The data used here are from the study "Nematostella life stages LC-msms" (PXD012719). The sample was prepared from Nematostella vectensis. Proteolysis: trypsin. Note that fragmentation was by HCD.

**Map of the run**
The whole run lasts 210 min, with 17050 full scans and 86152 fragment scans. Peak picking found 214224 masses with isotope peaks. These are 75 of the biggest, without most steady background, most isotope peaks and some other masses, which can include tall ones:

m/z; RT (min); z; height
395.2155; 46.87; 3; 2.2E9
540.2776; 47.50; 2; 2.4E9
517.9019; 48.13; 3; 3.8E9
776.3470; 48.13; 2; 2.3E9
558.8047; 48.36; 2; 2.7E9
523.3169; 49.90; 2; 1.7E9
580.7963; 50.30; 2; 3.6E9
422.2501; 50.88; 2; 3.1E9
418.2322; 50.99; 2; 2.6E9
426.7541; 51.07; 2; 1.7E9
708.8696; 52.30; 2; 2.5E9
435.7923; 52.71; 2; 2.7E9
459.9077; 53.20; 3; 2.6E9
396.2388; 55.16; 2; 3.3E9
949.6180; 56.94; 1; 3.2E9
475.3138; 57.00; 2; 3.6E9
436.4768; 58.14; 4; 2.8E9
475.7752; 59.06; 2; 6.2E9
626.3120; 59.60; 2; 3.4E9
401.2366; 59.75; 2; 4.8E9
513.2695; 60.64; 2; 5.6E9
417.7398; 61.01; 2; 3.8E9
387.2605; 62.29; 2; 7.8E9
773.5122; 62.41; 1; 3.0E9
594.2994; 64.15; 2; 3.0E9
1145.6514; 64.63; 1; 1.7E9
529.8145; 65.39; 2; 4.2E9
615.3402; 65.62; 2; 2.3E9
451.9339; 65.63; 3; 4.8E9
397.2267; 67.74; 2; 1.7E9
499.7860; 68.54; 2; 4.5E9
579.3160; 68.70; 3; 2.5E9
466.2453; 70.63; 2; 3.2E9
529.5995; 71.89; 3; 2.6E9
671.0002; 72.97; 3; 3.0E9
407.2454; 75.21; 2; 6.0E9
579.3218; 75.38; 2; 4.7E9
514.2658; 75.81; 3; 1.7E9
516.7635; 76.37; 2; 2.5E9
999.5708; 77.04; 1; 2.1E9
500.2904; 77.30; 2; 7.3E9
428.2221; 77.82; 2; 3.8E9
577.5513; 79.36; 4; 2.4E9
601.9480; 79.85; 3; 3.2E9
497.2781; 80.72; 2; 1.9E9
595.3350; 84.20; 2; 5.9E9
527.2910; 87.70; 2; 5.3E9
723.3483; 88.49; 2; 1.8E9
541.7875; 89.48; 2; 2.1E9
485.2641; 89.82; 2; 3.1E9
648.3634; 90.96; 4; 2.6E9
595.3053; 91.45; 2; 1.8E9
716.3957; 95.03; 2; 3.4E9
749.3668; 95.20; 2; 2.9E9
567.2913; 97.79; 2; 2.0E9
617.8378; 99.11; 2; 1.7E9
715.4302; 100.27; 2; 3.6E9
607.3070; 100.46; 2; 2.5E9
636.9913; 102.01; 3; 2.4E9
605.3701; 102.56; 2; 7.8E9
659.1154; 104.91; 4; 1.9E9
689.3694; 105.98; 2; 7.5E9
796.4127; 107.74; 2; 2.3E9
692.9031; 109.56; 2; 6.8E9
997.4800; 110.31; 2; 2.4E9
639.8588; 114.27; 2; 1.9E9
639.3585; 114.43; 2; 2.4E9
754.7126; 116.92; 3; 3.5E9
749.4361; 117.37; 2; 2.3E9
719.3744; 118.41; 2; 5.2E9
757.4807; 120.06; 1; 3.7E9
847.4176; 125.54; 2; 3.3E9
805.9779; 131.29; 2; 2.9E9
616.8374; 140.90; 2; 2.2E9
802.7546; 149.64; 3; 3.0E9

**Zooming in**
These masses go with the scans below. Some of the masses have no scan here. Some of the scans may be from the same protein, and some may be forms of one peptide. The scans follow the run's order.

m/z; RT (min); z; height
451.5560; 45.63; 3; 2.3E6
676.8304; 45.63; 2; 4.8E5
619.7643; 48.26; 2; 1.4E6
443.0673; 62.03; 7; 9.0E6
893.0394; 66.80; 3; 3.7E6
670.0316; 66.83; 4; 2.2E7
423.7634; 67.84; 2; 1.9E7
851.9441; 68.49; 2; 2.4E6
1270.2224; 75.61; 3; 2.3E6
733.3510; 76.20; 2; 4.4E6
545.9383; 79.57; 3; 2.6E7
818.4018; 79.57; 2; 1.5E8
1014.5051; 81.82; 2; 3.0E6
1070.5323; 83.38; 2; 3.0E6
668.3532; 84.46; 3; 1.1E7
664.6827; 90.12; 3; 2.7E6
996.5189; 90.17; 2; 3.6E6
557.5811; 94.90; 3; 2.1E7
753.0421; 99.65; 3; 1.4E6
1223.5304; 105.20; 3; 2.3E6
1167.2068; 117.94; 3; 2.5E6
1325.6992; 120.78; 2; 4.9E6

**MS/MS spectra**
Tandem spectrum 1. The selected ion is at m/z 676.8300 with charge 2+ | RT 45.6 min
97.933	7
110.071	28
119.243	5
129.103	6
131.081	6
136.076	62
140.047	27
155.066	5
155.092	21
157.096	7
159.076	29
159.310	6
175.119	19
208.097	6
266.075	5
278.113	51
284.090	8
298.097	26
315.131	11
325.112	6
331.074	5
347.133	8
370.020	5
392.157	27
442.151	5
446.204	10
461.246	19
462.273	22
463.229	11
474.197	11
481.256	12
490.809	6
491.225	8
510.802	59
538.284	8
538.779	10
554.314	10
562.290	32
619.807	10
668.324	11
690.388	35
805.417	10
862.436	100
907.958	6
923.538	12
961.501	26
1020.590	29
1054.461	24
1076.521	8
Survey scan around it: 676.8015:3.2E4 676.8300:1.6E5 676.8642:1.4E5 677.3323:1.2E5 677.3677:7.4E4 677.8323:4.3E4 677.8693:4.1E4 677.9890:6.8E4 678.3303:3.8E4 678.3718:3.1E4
Assigned peaks: y1 +R = 175.119, y5 = 461.246, y6 +T = 562.290, y7 +K = 690.388, y8 +D = 805.417, y9 +G = 862.436, y10 +V = 961.501, y10^2+ = 481.256, y12^2+ +YN = 619.807, b3 +GGY = 278.113, b4 +N = 392.157, b5 +V = 491.225, b5-17 = 474.197, a5 = 463.229, precursor-17^2+ = 668.324, int(VG-28) = 129.103, int(VG) = 157.096, Y immonium = 136.076
Rank 1: GGYNVGDKTSGAAR [confident]
From: Protein DD3-3 (NEMVEDRAFT_v1g237252, A7SGR6)

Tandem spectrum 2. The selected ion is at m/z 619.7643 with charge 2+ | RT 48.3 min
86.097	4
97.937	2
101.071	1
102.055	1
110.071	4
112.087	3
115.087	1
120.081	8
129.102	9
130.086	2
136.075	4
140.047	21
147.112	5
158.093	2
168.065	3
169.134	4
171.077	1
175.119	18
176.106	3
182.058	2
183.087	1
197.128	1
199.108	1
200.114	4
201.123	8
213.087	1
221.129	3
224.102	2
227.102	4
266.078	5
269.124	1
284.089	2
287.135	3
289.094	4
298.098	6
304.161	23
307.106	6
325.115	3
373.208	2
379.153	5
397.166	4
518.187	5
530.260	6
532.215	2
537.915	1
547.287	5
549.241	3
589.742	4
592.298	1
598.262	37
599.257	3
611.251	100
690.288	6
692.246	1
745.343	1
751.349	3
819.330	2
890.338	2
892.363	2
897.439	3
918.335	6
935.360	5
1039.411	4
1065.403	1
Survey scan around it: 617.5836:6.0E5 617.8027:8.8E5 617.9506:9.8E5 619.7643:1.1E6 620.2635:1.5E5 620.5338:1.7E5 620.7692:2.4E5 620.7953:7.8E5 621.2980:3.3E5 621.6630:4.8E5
Assigned peaks: y1 +R = 175.119, y2 +E = 304.161, y4 +PE = 530.260, y5 +C(+57.02) = 690.288, y6 +E = 819.330, y8 +GY = 1039.411, b1 +(+43.01)-R = 200.114, b4 +GYE = 549.241, b7 +C(+57.02)PE = 935.360, y1-17 = 158.093, y2-17 = 287.135, b4-17 = 532.215, b5-17 = 692.246, b7-17 = 918.335, precursor-17^2+ = 611.251, int(PE-28) = 199.108, int(PE) = 227.102, E immonium = 102.055, R-17 immonium = 112.087, Y immonium = 136.075
Rank 1: (+43.01)-RGYEC(+57.02)PEER [probable]
From: Protein DD3-3 (NEMVEDRAFT_v1g237252, A7SGR6)

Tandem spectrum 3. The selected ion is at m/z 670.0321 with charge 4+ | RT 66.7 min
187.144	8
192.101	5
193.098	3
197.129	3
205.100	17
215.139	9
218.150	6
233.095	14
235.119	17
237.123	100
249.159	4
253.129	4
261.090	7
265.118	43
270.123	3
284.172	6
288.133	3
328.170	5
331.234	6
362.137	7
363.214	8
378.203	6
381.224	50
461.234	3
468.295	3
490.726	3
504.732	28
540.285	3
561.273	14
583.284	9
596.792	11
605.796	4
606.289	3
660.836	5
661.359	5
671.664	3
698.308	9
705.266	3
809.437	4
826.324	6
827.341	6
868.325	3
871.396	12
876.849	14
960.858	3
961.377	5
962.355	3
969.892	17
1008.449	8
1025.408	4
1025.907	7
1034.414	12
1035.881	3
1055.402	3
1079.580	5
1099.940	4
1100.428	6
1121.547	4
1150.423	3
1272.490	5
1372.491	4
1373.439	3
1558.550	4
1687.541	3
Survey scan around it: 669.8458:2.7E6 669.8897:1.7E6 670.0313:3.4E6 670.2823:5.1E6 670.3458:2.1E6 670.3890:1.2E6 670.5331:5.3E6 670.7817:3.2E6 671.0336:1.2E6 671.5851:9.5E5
Assigned peaks: y2 +HK = 284.172, y3 +P = 381.224, y5 +SD = 583.284, y6 +D = 698.308, y7 +E = 827.341, y12 = 1272.490, y15^2+ +NQH = 826.324, y16^2+ +T = 876.849, y17^2+ +W = 969.892, y18^2+ +E = 1034.414, y19^2+ +M = 1099.940, b2 +TY = 265.118, b3 +L = 378.203, y3-18 = 363.214, y17-17^2+ = 961.377, y18-18^2+ = 1025.408, y18-17^2+ = 1025.907, b4-18 = 461.234, b8-18 = 1008.449, a2 = 237.123, int(LT-28) = 187.144, int(LT-18) = 197.129, int(TM-28) = 205.100, int(LT) = 215.139, int(TM) = 233.095, int(PH) = 235.119, int(ME) = 261.090, int(WT-18) = 270.123, int(WT) = 288.133, int(TME) = 362.137
Rank 1: TYLTMEWTNQHGC(+57.02)GGNEDSDPHK [confident]
From: Protein DD3-3 (NEMVEDRAFT_v1g237252, A7SGR6)

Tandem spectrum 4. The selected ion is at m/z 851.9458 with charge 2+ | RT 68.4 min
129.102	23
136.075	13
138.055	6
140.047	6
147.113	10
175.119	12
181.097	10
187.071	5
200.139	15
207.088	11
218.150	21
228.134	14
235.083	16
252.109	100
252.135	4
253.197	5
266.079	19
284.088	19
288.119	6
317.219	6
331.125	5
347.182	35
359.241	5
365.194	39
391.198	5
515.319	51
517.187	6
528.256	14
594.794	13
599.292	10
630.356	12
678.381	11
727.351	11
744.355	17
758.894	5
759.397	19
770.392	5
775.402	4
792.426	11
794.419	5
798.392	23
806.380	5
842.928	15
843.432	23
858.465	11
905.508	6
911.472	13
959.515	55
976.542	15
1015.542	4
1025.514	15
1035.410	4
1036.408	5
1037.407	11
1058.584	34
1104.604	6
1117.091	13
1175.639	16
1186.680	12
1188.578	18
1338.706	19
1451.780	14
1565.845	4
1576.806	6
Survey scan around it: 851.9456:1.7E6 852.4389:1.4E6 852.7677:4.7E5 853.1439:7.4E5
Assigned peaks: y1 +K = 147.113, y2 +A = 218.150, y3 +V = 317.219, y5 +PT = 515.319, y6 +Y = 678.381, y7 +N = 792.426, y8 +I = 905.508, y9 +A = 976.542, y10 +Q = 1104.604, y11 +A = 1175.639, y12 +Y = 1338.706, y13 +I = 1451.780, b2 +HN = 252.109, b3 +I = 365.194, b4 +Y = 528.256, b5 +A = 599.292, b6 +Q = 727.351, b7 +A = 798.392, b8 +I = 911.472, b9 +N = 1025.514, b10 +Y = 1188.578, b10^2+ = 594.794, y1-18 = 129.102, y2-18 = 200.139, y7-17 = 775.402, y9-17 = 959.515, b2-17 = 235.083, b3-18 = 347.182, a7 = 770.392, precursor-17^2+ = 843.432, int(NI) = 228.134, int(NIY) = 391.198, Y immonium = 136.075
Rank 1: HNIYAQAINYPTVAK [confident]
From: 5-aminolevulinate synthase (NEMVEDRAFT_v1g90289, A7RQQ4)

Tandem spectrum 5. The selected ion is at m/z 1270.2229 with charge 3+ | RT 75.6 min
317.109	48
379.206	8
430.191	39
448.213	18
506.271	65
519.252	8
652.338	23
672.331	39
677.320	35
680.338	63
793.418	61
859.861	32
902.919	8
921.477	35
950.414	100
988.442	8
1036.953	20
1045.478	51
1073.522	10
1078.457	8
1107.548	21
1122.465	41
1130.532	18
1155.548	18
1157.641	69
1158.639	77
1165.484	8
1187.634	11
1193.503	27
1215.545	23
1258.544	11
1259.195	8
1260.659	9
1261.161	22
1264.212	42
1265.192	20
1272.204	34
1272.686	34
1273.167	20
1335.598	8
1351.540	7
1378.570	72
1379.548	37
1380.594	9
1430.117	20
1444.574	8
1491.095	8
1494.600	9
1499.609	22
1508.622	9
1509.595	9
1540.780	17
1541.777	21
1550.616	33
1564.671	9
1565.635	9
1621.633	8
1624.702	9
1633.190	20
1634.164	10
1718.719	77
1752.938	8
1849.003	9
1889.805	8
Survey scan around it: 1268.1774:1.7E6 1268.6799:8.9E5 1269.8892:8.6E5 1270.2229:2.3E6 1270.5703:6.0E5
Assigned peaks: y4 = 448.213, y5 +A = 519.252, y7 +GT = 677.320, y10 +SGE = 950.414, y12 +GD = 1122.465, y13 +A = 1193.503, y15 +GQ = 1378.570, y17 +GD = 1550.616, y19 +PA = 1718.719, y19^2+ = 859.861, y21 +GN = 1889.805, y32^2+ = 1564.671, y33^2+ +H = 1633.190, b3 +SND = 317.109, b4 +L = 430.191, b6 +LH = 680.338, b7 +I = 793.418, b8 +Q = 921.477, b9 +W = 1107.548, b16^2+ = 902.919, b18^2+ +NG = 988.442, b19^2+ +N = 1045.478, b23^2+ = 1215.545, y31-17^2+ = 1499.609, y33-17^2+ = 1624.702, b19-17^2+ = 1036.953, a6 = 652.338, precursor-17^3+ = 1264.212, int(HIQ) = 379.206
Rank 1: SNDLLHIQWTGSNSHNNGNPAGDGQAGDSGEGTAGTDR selected as M+1 [probable]
From: Protein DD3-3 (NEMVEDRAFT_v1g237252, A7SGR6)

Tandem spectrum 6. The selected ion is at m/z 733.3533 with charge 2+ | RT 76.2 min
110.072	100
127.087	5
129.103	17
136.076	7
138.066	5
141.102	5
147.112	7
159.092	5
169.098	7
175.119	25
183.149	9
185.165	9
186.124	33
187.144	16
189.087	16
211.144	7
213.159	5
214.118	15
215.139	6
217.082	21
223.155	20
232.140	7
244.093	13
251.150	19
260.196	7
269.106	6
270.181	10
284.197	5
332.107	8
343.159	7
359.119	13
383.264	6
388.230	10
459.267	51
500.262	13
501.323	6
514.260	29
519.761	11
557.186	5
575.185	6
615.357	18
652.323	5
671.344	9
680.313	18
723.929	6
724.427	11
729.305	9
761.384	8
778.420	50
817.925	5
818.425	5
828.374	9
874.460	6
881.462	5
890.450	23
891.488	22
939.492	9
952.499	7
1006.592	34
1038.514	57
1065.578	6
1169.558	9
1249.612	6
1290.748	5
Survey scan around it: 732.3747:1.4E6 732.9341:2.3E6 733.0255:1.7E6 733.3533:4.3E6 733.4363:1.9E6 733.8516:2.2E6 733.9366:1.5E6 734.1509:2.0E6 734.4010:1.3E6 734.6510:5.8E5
Assigned peaks: y1 +R = 175.119, y3 +NV = 388.230, y4 +L = 501.323, y5 +N = 615.357, y6 +Y = 778.420, y7 +I = 891.488, y10 +DQD = 1249.612, b2 +SE = 217.082, b3 +D = 332.107, b5 +QD = 575.185, y6-17 = 761.384, b5-18 = 557.186, a2 = 189.087, int(DQD) = 359.119, Y immonium = 136.076
Rank 1: SEDQDIYNLNVR [confident]
From: Protein DD3-3 (NEMVEDRAFT_v1g237252, A7SGR6)

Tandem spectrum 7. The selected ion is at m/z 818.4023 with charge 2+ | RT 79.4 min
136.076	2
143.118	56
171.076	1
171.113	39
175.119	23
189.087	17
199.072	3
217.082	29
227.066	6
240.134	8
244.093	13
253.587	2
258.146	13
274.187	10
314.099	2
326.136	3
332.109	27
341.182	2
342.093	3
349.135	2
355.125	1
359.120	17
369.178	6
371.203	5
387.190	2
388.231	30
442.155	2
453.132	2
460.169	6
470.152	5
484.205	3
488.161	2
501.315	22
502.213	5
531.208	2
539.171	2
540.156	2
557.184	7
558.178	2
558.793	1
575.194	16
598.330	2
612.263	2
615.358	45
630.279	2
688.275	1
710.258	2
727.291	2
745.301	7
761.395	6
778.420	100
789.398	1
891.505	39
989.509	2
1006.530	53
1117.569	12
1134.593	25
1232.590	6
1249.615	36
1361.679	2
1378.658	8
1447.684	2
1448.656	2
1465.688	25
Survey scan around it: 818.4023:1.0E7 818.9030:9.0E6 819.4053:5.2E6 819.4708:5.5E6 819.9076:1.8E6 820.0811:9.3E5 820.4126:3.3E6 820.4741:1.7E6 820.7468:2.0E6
Compared with scan 6, the neutral mass is about 170.10 Da heavier. Recurring here: that scan's y1, y3, y4, y5, y6, y7 and y10. Shifted by that mass: that scan's b2 to 387.190 (b4 here), b3 to 502.213 (b5 here).
Assigned peaks: y1 +R = 175.119, y2 +V = 274.187, y3 +N = 388.231, y4 +L = 501.315, y5 +N = 615.358, y6 +Y = 778.420, y7 +I = 891.505, y8 +D = 1006.530, y9 +Q = 1134.593, y10 +D = 1249.615, y11 +E = 1378.658, y12 +S = 1465.688, b2 +AV = 171.113, b3 +S = 258.146, b4 +E = 387.190, b5 +D = 502.213, b6 +Q = 630.279, b7 +D = 745.301, y3-17 = 371.203, y5-17 = 598.330, y6-17 = 761.395, y8-17 = 989.509, y9-17 = 1117.569, y9-18^2+ = 558.793, y10-17 = 1232.590, y12-18 = 1447.684, y12-17 = 1448.656, b3-18 = 240.134, b4-18 = 369.178, b5-18 = 484.205, b6-18 = 612.263, b7-18 = 727.291, a2 = 143.118, int(SE-28) = 189.087, int(SE-18) = 199.072, int(SE) = 217.082, int(DQ) = 244.093, int(SED-18) = 314.099, int(SED) = 332.109, int(DQD) = 359.120, int(SEDQ) = 460.169, int(EDQD) = 488.161, Y immonium = 136.076
Rank 1: AVSEDQDIYNLNVR [confident]
From: Protein DD3-3 (NEMVEDRAFT_v1g237252, A7SGR6)

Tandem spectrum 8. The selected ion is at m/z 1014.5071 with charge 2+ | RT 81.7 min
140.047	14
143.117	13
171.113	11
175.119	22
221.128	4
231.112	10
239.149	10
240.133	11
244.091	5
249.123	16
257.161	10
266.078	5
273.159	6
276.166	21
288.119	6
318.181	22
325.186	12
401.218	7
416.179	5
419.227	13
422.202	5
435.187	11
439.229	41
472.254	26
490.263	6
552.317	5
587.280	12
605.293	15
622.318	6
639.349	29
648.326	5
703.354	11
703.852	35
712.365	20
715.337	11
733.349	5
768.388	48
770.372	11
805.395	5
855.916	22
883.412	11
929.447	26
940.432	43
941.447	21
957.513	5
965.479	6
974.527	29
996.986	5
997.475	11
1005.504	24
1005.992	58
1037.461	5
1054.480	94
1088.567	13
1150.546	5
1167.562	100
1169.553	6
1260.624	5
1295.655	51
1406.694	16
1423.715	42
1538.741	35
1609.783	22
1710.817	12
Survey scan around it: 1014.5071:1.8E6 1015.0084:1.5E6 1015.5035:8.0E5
Assigned peaks: y1 +R = 175.119, y2 +T = 276.166, y3 +Y = 439.229, y4 +I = 552.317, y5 +S = 639.349, y6 +E = 768.388, y7 +D = 883.412, y8 +G = 940.432, y9 +N = 1054.480, y10 +L = 1167.562, y11 +K = 1295.655, y11^2+ = 648.326, y12 +Q = 1423.715, y12^2+ = 712.365, y13 +D = 1538.741, y14 +A = 1609.783, y14^2+ = 805.395, y15 +T = 1710.817, y15^2+ = 855.916, y16^2+ +F = 929.447, b2 +GL = 171.113, b3 +F = 318.181, b4 +T = 419.227, b5 +A = 490.263, b6 +D = 605.293, b7 +Q = 733.349, b9 +KL = 974.527, b10 +N = 1088.567, b12 +GD = 1260.624, y3-17 = 422.202, y5-17 = 622.318, y9-17 = 1037.461, y10-17 = 1150.546, y12-17 = 1406.694, y12-18^2+ = 703.354, y12-17^2+ = 703.852, b4-18 = 401.218, b5-18 = 472.254, b6-18 = 587.280, b7-18 = 715.337, b9-17 = 957.513, a2 = 143.117, precursor-18^2+ = 1005.504, precursor-17^2+ = 1005.992, int(FT-28) = 221.128, int(FT-18) = 231.112, int(DQ) = 244.091, int(FT) = 249.123, int(QK) = 257.161, int(TAD) = 288.119, int(TADQ) = 416.179, int(FTAD) = 435.187
Rank 1: GLFTADQKLNGDESIYTR [confident]
From: Protein DD3-3 (NEMVEDRAFT_v1g237252, A7SGR6)

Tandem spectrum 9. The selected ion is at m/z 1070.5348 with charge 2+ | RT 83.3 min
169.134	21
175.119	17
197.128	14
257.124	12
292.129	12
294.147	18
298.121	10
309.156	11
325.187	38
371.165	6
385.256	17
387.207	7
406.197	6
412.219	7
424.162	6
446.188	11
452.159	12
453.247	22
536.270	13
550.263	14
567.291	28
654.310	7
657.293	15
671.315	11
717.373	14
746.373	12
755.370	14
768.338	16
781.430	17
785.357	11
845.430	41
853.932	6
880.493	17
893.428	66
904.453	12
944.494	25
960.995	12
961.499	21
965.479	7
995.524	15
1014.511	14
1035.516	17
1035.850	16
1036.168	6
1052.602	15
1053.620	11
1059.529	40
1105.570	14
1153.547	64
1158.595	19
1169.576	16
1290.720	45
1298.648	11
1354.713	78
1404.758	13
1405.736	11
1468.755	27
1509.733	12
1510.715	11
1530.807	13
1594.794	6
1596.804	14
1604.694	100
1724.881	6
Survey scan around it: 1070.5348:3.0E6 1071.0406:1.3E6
Assigned peaks: y1 +R = 175.119, y3 +PL = 385.256, y6 +GM(+15.99)Q = 717.373, y8 +GA = 845.430, y9 +V = 944.494, y10 +D = 1059.529, y11 +V = 1158.595, y13 +PV = 1354.713, y14 +N = 1468.755, y15 +Q = 1596.804, y16 +Q = 1724.881, y18^2+ +PV = 960.995, b6 = 671.315, b7 +N = 785.357, y8-64 = 781.430, y13-64 = 1290.720, y14-64 = 1404.758, y16-18^2+ = 853.932, y19-18^2+ = 995.524, b3-18 = 298.121, b7-17 = 768.338, int(PVQ) = 325.187, int(QQN) = 371.165, int(SPVQ) = 412.219, int(PVQQ) = 453.247, int(PVQQN) = 567.291, y18^2+ iso1 = 961.499
Rank 1: MSPVQQNPVVDVGAGM(+15.99)QPLR selected as M+1 [confident]
From: Protein DD3-3 (NEMVEDRAFT_v1g237252, A7SGR6)

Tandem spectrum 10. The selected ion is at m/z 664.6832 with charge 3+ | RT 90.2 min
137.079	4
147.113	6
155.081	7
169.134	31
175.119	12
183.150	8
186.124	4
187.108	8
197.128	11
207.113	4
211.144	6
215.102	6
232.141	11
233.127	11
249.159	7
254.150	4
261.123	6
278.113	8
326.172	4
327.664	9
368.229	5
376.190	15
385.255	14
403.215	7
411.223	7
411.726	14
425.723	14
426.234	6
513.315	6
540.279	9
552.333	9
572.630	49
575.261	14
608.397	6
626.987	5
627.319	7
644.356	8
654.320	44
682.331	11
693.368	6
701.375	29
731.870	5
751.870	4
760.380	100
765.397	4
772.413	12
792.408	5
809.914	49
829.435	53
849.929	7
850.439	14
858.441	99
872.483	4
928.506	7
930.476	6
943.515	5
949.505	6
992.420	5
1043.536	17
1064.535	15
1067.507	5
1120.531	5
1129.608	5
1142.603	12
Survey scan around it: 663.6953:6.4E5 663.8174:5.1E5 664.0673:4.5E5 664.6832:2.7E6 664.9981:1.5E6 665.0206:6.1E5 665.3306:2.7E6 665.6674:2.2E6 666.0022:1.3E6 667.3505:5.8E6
Assigned peaks: y1 +R = 175.119, y3 +PL = 385.255, y4 +Q = 513.315, y5 +M = 644.356, y6 +G = 701.375, y7 +A = 772.413, y8 +G = 829.435, y9 +V = 928.506, y10 +D = 1043.536, y11 +V = 1142.603, b5 = 540.279, b6 +N = 654.320, b8 +PV = 850.439, b9 +V = 949.505, b10 +D = 1064.535, y3-17 = 368.229, int(PVVD) = 411.223
Rank 1: SPVQQNPVVDVGAGMQPLR [confident]
From: Protein DD3-3 (NEMVEDRAFT_v1g237252, A7SGR6)

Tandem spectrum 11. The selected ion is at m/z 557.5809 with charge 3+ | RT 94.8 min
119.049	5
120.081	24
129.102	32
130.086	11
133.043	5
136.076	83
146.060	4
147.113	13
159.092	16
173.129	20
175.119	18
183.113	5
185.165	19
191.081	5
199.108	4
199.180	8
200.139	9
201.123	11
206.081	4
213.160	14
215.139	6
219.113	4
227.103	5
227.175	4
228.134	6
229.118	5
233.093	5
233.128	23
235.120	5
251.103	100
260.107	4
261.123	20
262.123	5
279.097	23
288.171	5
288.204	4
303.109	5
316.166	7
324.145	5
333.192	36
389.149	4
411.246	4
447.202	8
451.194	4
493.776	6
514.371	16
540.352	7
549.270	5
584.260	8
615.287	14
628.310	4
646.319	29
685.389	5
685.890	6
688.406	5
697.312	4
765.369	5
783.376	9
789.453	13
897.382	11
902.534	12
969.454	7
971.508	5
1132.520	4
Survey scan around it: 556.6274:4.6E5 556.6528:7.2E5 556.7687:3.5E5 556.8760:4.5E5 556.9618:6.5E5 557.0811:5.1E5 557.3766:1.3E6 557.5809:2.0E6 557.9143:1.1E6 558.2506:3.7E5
Assigned peaks: y1 +K = 147.113, y2 +W = 333.192, y4 +TD = 549.270, y5 +P = 646.319, y6 +H = 783.376, y7 +W = 969.454, y8 +Y = 1132.520, y9^2+ +P = 615.287, b2 +DY = 279.097, y1-18 = 129.102, y1-17 = 130.086, y2-17 = 316.166, y5-18 = 628.310, y6-18 = 765.369, a2 = 251.103, int(PT) = 199.108, int(YP-28) = 233.128, int(HP) = 235.120, int(YP) = 261.123, int(WH) = 324.145, int(PYW) = 447.202, int(HPTD) = 451.194, int(PYWH) = 584.260, Y immonium = 136.076, W immonium = 159.092
Rank 1: DYYPYWHPTDWK [confident]
From: Protein DD3-3 (NEMVEDRAFT_v1g237252, A7SGR6)

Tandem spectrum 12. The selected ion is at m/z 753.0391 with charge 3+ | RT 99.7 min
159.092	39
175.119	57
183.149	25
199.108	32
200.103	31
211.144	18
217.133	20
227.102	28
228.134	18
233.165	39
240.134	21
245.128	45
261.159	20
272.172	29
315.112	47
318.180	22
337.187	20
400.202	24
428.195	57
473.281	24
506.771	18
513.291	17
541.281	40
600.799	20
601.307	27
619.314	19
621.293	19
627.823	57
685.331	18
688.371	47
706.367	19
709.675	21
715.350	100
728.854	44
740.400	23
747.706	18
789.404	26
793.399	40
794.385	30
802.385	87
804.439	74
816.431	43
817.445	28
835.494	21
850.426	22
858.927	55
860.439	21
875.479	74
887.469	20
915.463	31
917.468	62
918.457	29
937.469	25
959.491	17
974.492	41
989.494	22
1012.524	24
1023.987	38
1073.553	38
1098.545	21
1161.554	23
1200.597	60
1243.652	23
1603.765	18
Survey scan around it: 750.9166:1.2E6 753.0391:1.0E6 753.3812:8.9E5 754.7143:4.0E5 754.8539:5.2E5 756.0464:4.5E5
Assigned peaks: y1 +R = 175.119, y4 +QGI = 473.281, y7 +SMI = 804.439, y8 +A = 875.479, y9 +H = 1012.524, y9^2+ = 506.771, y12^2+ +AGN = 627.823, y13^2+ +D = 685.331, y14^2+ +S = 728.854, y15 +F = 1603.765, y15^2+ = 802.385, y16^2+ +I = 858.927, y17^2+ +L = 915.463, y19^2+ +GC(+57.02) = 1023.987, y20^3+ +P = 715.350, b2 +LP = 211.144, b4 +GC(+57.02) = 428.195, b5 +L = 541.281, y12-17^2+ = 619.314, y16-17^2+ = 850.426, a2 = 183.149, a4 = 400.202, int(PGC(+57.02)) = 315.112
Rank 1: LPGC(+57.02)LIFSDAGNHASMIQGIR [probable]
From: 5-aminolevulinate synthase (NEMVEDRAFT_v1g90289, A7RQQ4)

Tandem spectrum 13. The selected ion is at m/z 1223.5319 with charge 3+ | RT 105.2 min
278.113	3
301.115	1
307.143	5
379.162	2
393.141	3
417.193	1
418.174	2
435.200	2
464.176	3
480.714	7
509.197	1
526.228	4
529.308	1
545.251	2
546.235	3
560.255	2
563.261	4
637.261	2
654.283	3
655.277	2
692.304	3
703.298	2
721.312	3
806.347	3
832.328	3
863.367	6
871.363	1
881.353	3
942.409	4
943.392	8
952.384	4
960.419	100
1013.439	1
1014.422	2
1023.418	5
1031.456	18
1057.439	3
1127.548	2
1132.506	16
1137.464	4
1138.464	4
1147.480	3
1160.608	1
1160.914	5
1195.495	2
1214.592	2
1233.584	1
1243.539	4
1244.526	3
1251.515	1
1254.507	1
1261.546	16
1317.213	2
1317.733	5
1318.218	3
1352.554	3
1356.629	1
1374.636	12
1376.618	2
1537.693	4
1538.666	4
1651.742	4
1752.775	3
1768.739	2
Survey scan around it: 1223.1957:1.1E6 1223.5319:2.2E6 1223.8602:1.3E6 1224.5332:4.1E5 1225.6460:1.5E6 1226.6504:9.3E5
Assigned peaks: y2 +C(+57.02)K = 307.143, y3 +Q = 435.200, y4 +Q = 563.261, y5 +E = 692.304, y6 +N = 806.347, y7 +G = 863.367, y8 +P = 960.419, y8^2+ = 480.714, y9 +A = 1031.456, y10 +T = 1132.506, y11 +E = 1261.546, y12 +L = 1374.636, y13 +Y = 1537.693, y14 +N = 1651.742, y15 +T = 1752.775, y27^2+ = 1538.666, b2 +YN = 278.113, b3 +D = 393.141, b4 +A = 464.176, b6 +KE = 721.312, b7 +C(+57.02) = 881.353, b8 +A = 952.384, b9 +A = 1023.418, b10 +N = 1137.464, b12 +GG = 1251.515, b13 +T = 1352.554, b16 +WTE = 1768.739, b20^2+ = 1147.480, y3-18 = 417.193, y3-17 = 418.174, y4-18 = 545.251, y4-17 = 546.235, y8-18 = 942.409, y8-17 = 943.392, y9-18 = 1013.439, y9-17 = 1014.422, y11-18 = 1243.539, y11-17 = 1244.526, y12-18 = 1356.629, b6-18 = 703.298, b19-17^2+ = 1057.439, b20-18^2+ = 1138.464, b21-17^2+ = 1195.495, int(NDA) = 301.115, int(TNY) = 379.162, int(FTNY) = 526.228, int(PGNEQQ) = 654.283
Rank 1: YNDAKEC(+57.02)AANGGTWTEFTNYLETAPGNEQQC(+57.02)K selected as M+1 [confident]
From: Protein DD3-3 (NEMVEDRAFT_v1g237252, A7SGR6)

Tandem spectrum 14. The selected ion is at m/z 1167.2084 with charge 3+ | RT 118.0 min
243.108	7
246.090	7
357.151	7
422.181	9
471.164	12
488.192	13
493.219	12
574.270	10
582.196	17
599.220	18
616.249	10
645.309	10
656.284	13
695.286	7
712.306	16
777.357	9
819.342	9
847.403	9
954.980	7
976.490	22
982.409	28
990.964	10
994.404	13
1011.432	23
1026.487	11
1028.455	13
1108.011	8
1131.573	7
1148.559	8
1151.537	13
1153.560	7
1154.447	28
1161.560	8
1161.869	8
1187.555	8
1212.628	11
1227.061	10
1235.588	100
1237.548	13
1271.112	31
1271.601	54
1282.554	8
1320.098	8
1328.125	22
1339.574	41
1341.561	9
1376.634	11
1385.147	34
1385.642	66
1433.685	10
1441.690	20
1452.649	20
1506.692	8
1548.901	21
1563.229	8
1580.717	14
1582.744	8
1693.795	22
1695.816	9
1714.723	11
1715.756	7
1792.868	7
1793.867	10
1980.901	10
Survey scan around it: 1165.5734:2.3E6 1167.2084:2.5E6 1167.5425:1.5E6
Assigned peaks: y3 +C(+57.02)SR = 422.181, y4 +A = 493.219, y5 +Y = 656.284, y6 +Y = 819.342, y7 +Y = 982.409, y9 +GD = 1154.447, y10 +K = 1282.554, y11 +G = 1339.574, y12 +L = 1452.649, y13 +Q = 1580.717, y14 +L = 1693.795, y14^2+ = 847.403, y15 +V = 1792.868, y17 +GM = 1980.901, y17^2+ = 990.964, y18^2+ +A = 1026.487, y19^2+ +Y = 1108.011, y20^2+ +S = 1151.537, y22^2+ +PA = 1235.588, y23^2+ +A = 1271.112, y24^2+ +N = 1328.125, y25^2+ +N = 1385.147, y26^2+ +L = 1441.690, b5 = 488.192, b6 +Q = 616.249, b10 = 1028.455, y22-17^2+ = 1227.061, y25-17^2+ = 1376.634, b5-17 = 471.164, b6-17 = 599.220, b7-17 = 712.306, b10-17 = 1011.432, int(NQ) = 243.108, int(MN) = 246.090, int(NNQ) = 357.151, y25^2+ iso1 = 1385.642, y15 iso1 = 1793.867
Rank 1: GAMNNQLNNAPASYAGMVLQLGKGDYYYAC(+57.02)SR selected as M+2 [confident]
From: Protein DD3-3 (NEMVEDRAFT_v1g237252, A7SGR6)

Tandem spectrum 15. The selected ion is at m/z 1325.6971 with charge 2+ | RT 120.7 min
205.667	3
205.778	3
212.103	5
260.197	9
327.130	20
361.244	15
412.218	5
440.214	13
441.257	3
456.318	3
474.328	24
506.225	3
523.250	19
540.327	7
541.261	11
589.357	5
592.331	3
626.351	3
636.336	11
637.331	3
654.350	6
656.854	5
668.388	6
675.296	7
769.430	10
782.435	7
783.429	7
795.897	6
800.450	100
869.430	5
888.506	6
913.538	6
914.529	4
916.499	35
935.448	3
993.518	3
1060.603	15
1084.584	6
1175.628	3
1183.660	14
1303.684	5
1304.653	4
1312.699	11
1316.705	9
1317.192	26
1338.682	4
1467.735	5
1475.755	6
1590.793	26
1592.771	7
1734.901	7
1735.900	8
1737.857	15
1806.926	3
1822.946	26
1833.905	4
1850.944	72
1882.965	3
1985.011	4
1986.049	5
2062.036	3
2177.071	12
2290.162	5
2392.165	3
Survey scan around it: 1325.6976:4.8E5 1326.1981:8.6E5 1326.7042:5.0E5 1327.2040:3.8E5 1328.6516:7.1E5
Assigned peaks: no ion series assigned
Rank 1: no confident match

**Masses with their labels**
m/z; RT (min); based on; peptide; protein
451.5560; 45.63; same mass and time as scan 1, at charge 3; GGYNVGDKTSGAAR; Protein DD3-3 (A7SGR6)
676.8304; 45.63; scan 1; GGYNVGDKTSGAAR; Protein DD3-3 (A7SGR6)
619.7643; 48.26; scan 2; (+43.01)-RGYEC(+57.02)PEER; Protein DD3-3 (A7SGR6)
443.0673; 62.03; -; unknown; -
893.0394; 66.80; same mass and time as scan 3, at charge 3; TYLTMEWTNQHGC(+57.02)GGNEDSDPHK; Protein DD3-3 (A7SGR6)
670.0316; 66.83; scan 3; TYLTMEWTNQHGC(+57.02)GGNEDSDPHK; Protein DD3-3 (A7SGR6)
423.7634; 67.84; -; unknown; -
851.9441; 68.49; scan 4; HNIYAQAINYPTVAK; 5-aminolevulinate synthase (A7RQQ4)
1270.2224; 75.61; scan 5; SNDLLHIQWTGSNSHNNGNPAGDGQAGDSGEGTAGTDR selected as M+1; Protein DD3-3 (A7SGR6)
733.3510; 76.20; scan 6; SEDQDIYNLNVR; Protein DD3-3 (A7SGR6)
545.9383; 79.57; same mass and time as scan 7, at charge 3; AVSEDQDIYNLNVR; Protein DD3-3 (A7SGR6)
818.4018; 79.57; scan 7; AVSEDQDIYNLNVR; Protein DD3-3 (A7SGR6)
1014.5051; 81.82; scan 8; GLFTADQKLNGDESIYTR; Protein DD3-3 (A7SGR6)
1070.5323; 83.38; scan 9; MSPVQQNPVVDVGAGM(+15.99)QPLR selected as M+1; Protein DD3-3 (A7SGR6)
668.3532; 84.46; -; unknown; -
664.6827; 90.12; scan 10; SPVQQNPVVDVGAGMQPLR; Protein DD3-3 (A7SGR6)
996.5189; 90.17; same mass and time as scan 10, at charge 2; SPVQQNPVVDVGAGMQPLR; Protein DD3-3 (A7SGR6)
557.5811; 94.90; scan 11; DYYPYWHPTDWK; Protein DD3-3 (A7SGR6)
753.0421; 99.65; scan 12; LPGC(+57.02)LIFSDAGNHASMIQGIR; 5-aminolevulinate synthase (A7RQQ4)
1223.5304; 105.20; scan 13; YNDAKEC(+57.02)AANGGTWTEFTNYLETAPGNEQQC(+57.02)K selected as M+1; Protein DD3-3 (A7SGR6)
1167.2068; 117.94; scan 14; GAMNNQLNNAPASYAGMVLQLGKGDYYYAC(+57.02)SR selected as M+2; Protein DD3-3 (A7SGR6)
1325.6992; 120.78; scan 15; unknown; -

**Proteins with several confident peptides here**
- Scans 1, 2, 3, 5, 6, 7, 8, 9, 10, 11, 13 and 14: 12 peptides of Protein DD3-3 (NEMVEDRAFT_v1g237252, A7SGR6). These scans cover residues 53-66, 87-109, 189-206, 214-234, 277-308, 404-423, 450-463, 489-526 and 600-631 of its 647 residues.
- Scans 4 and 12: 2 peptides of 5-aminolevulinate synthase (NEMVEDRAFT_v1g90289, A7RQQ4). These scans cover residues 224-244 and 448-462 of its 530 residues.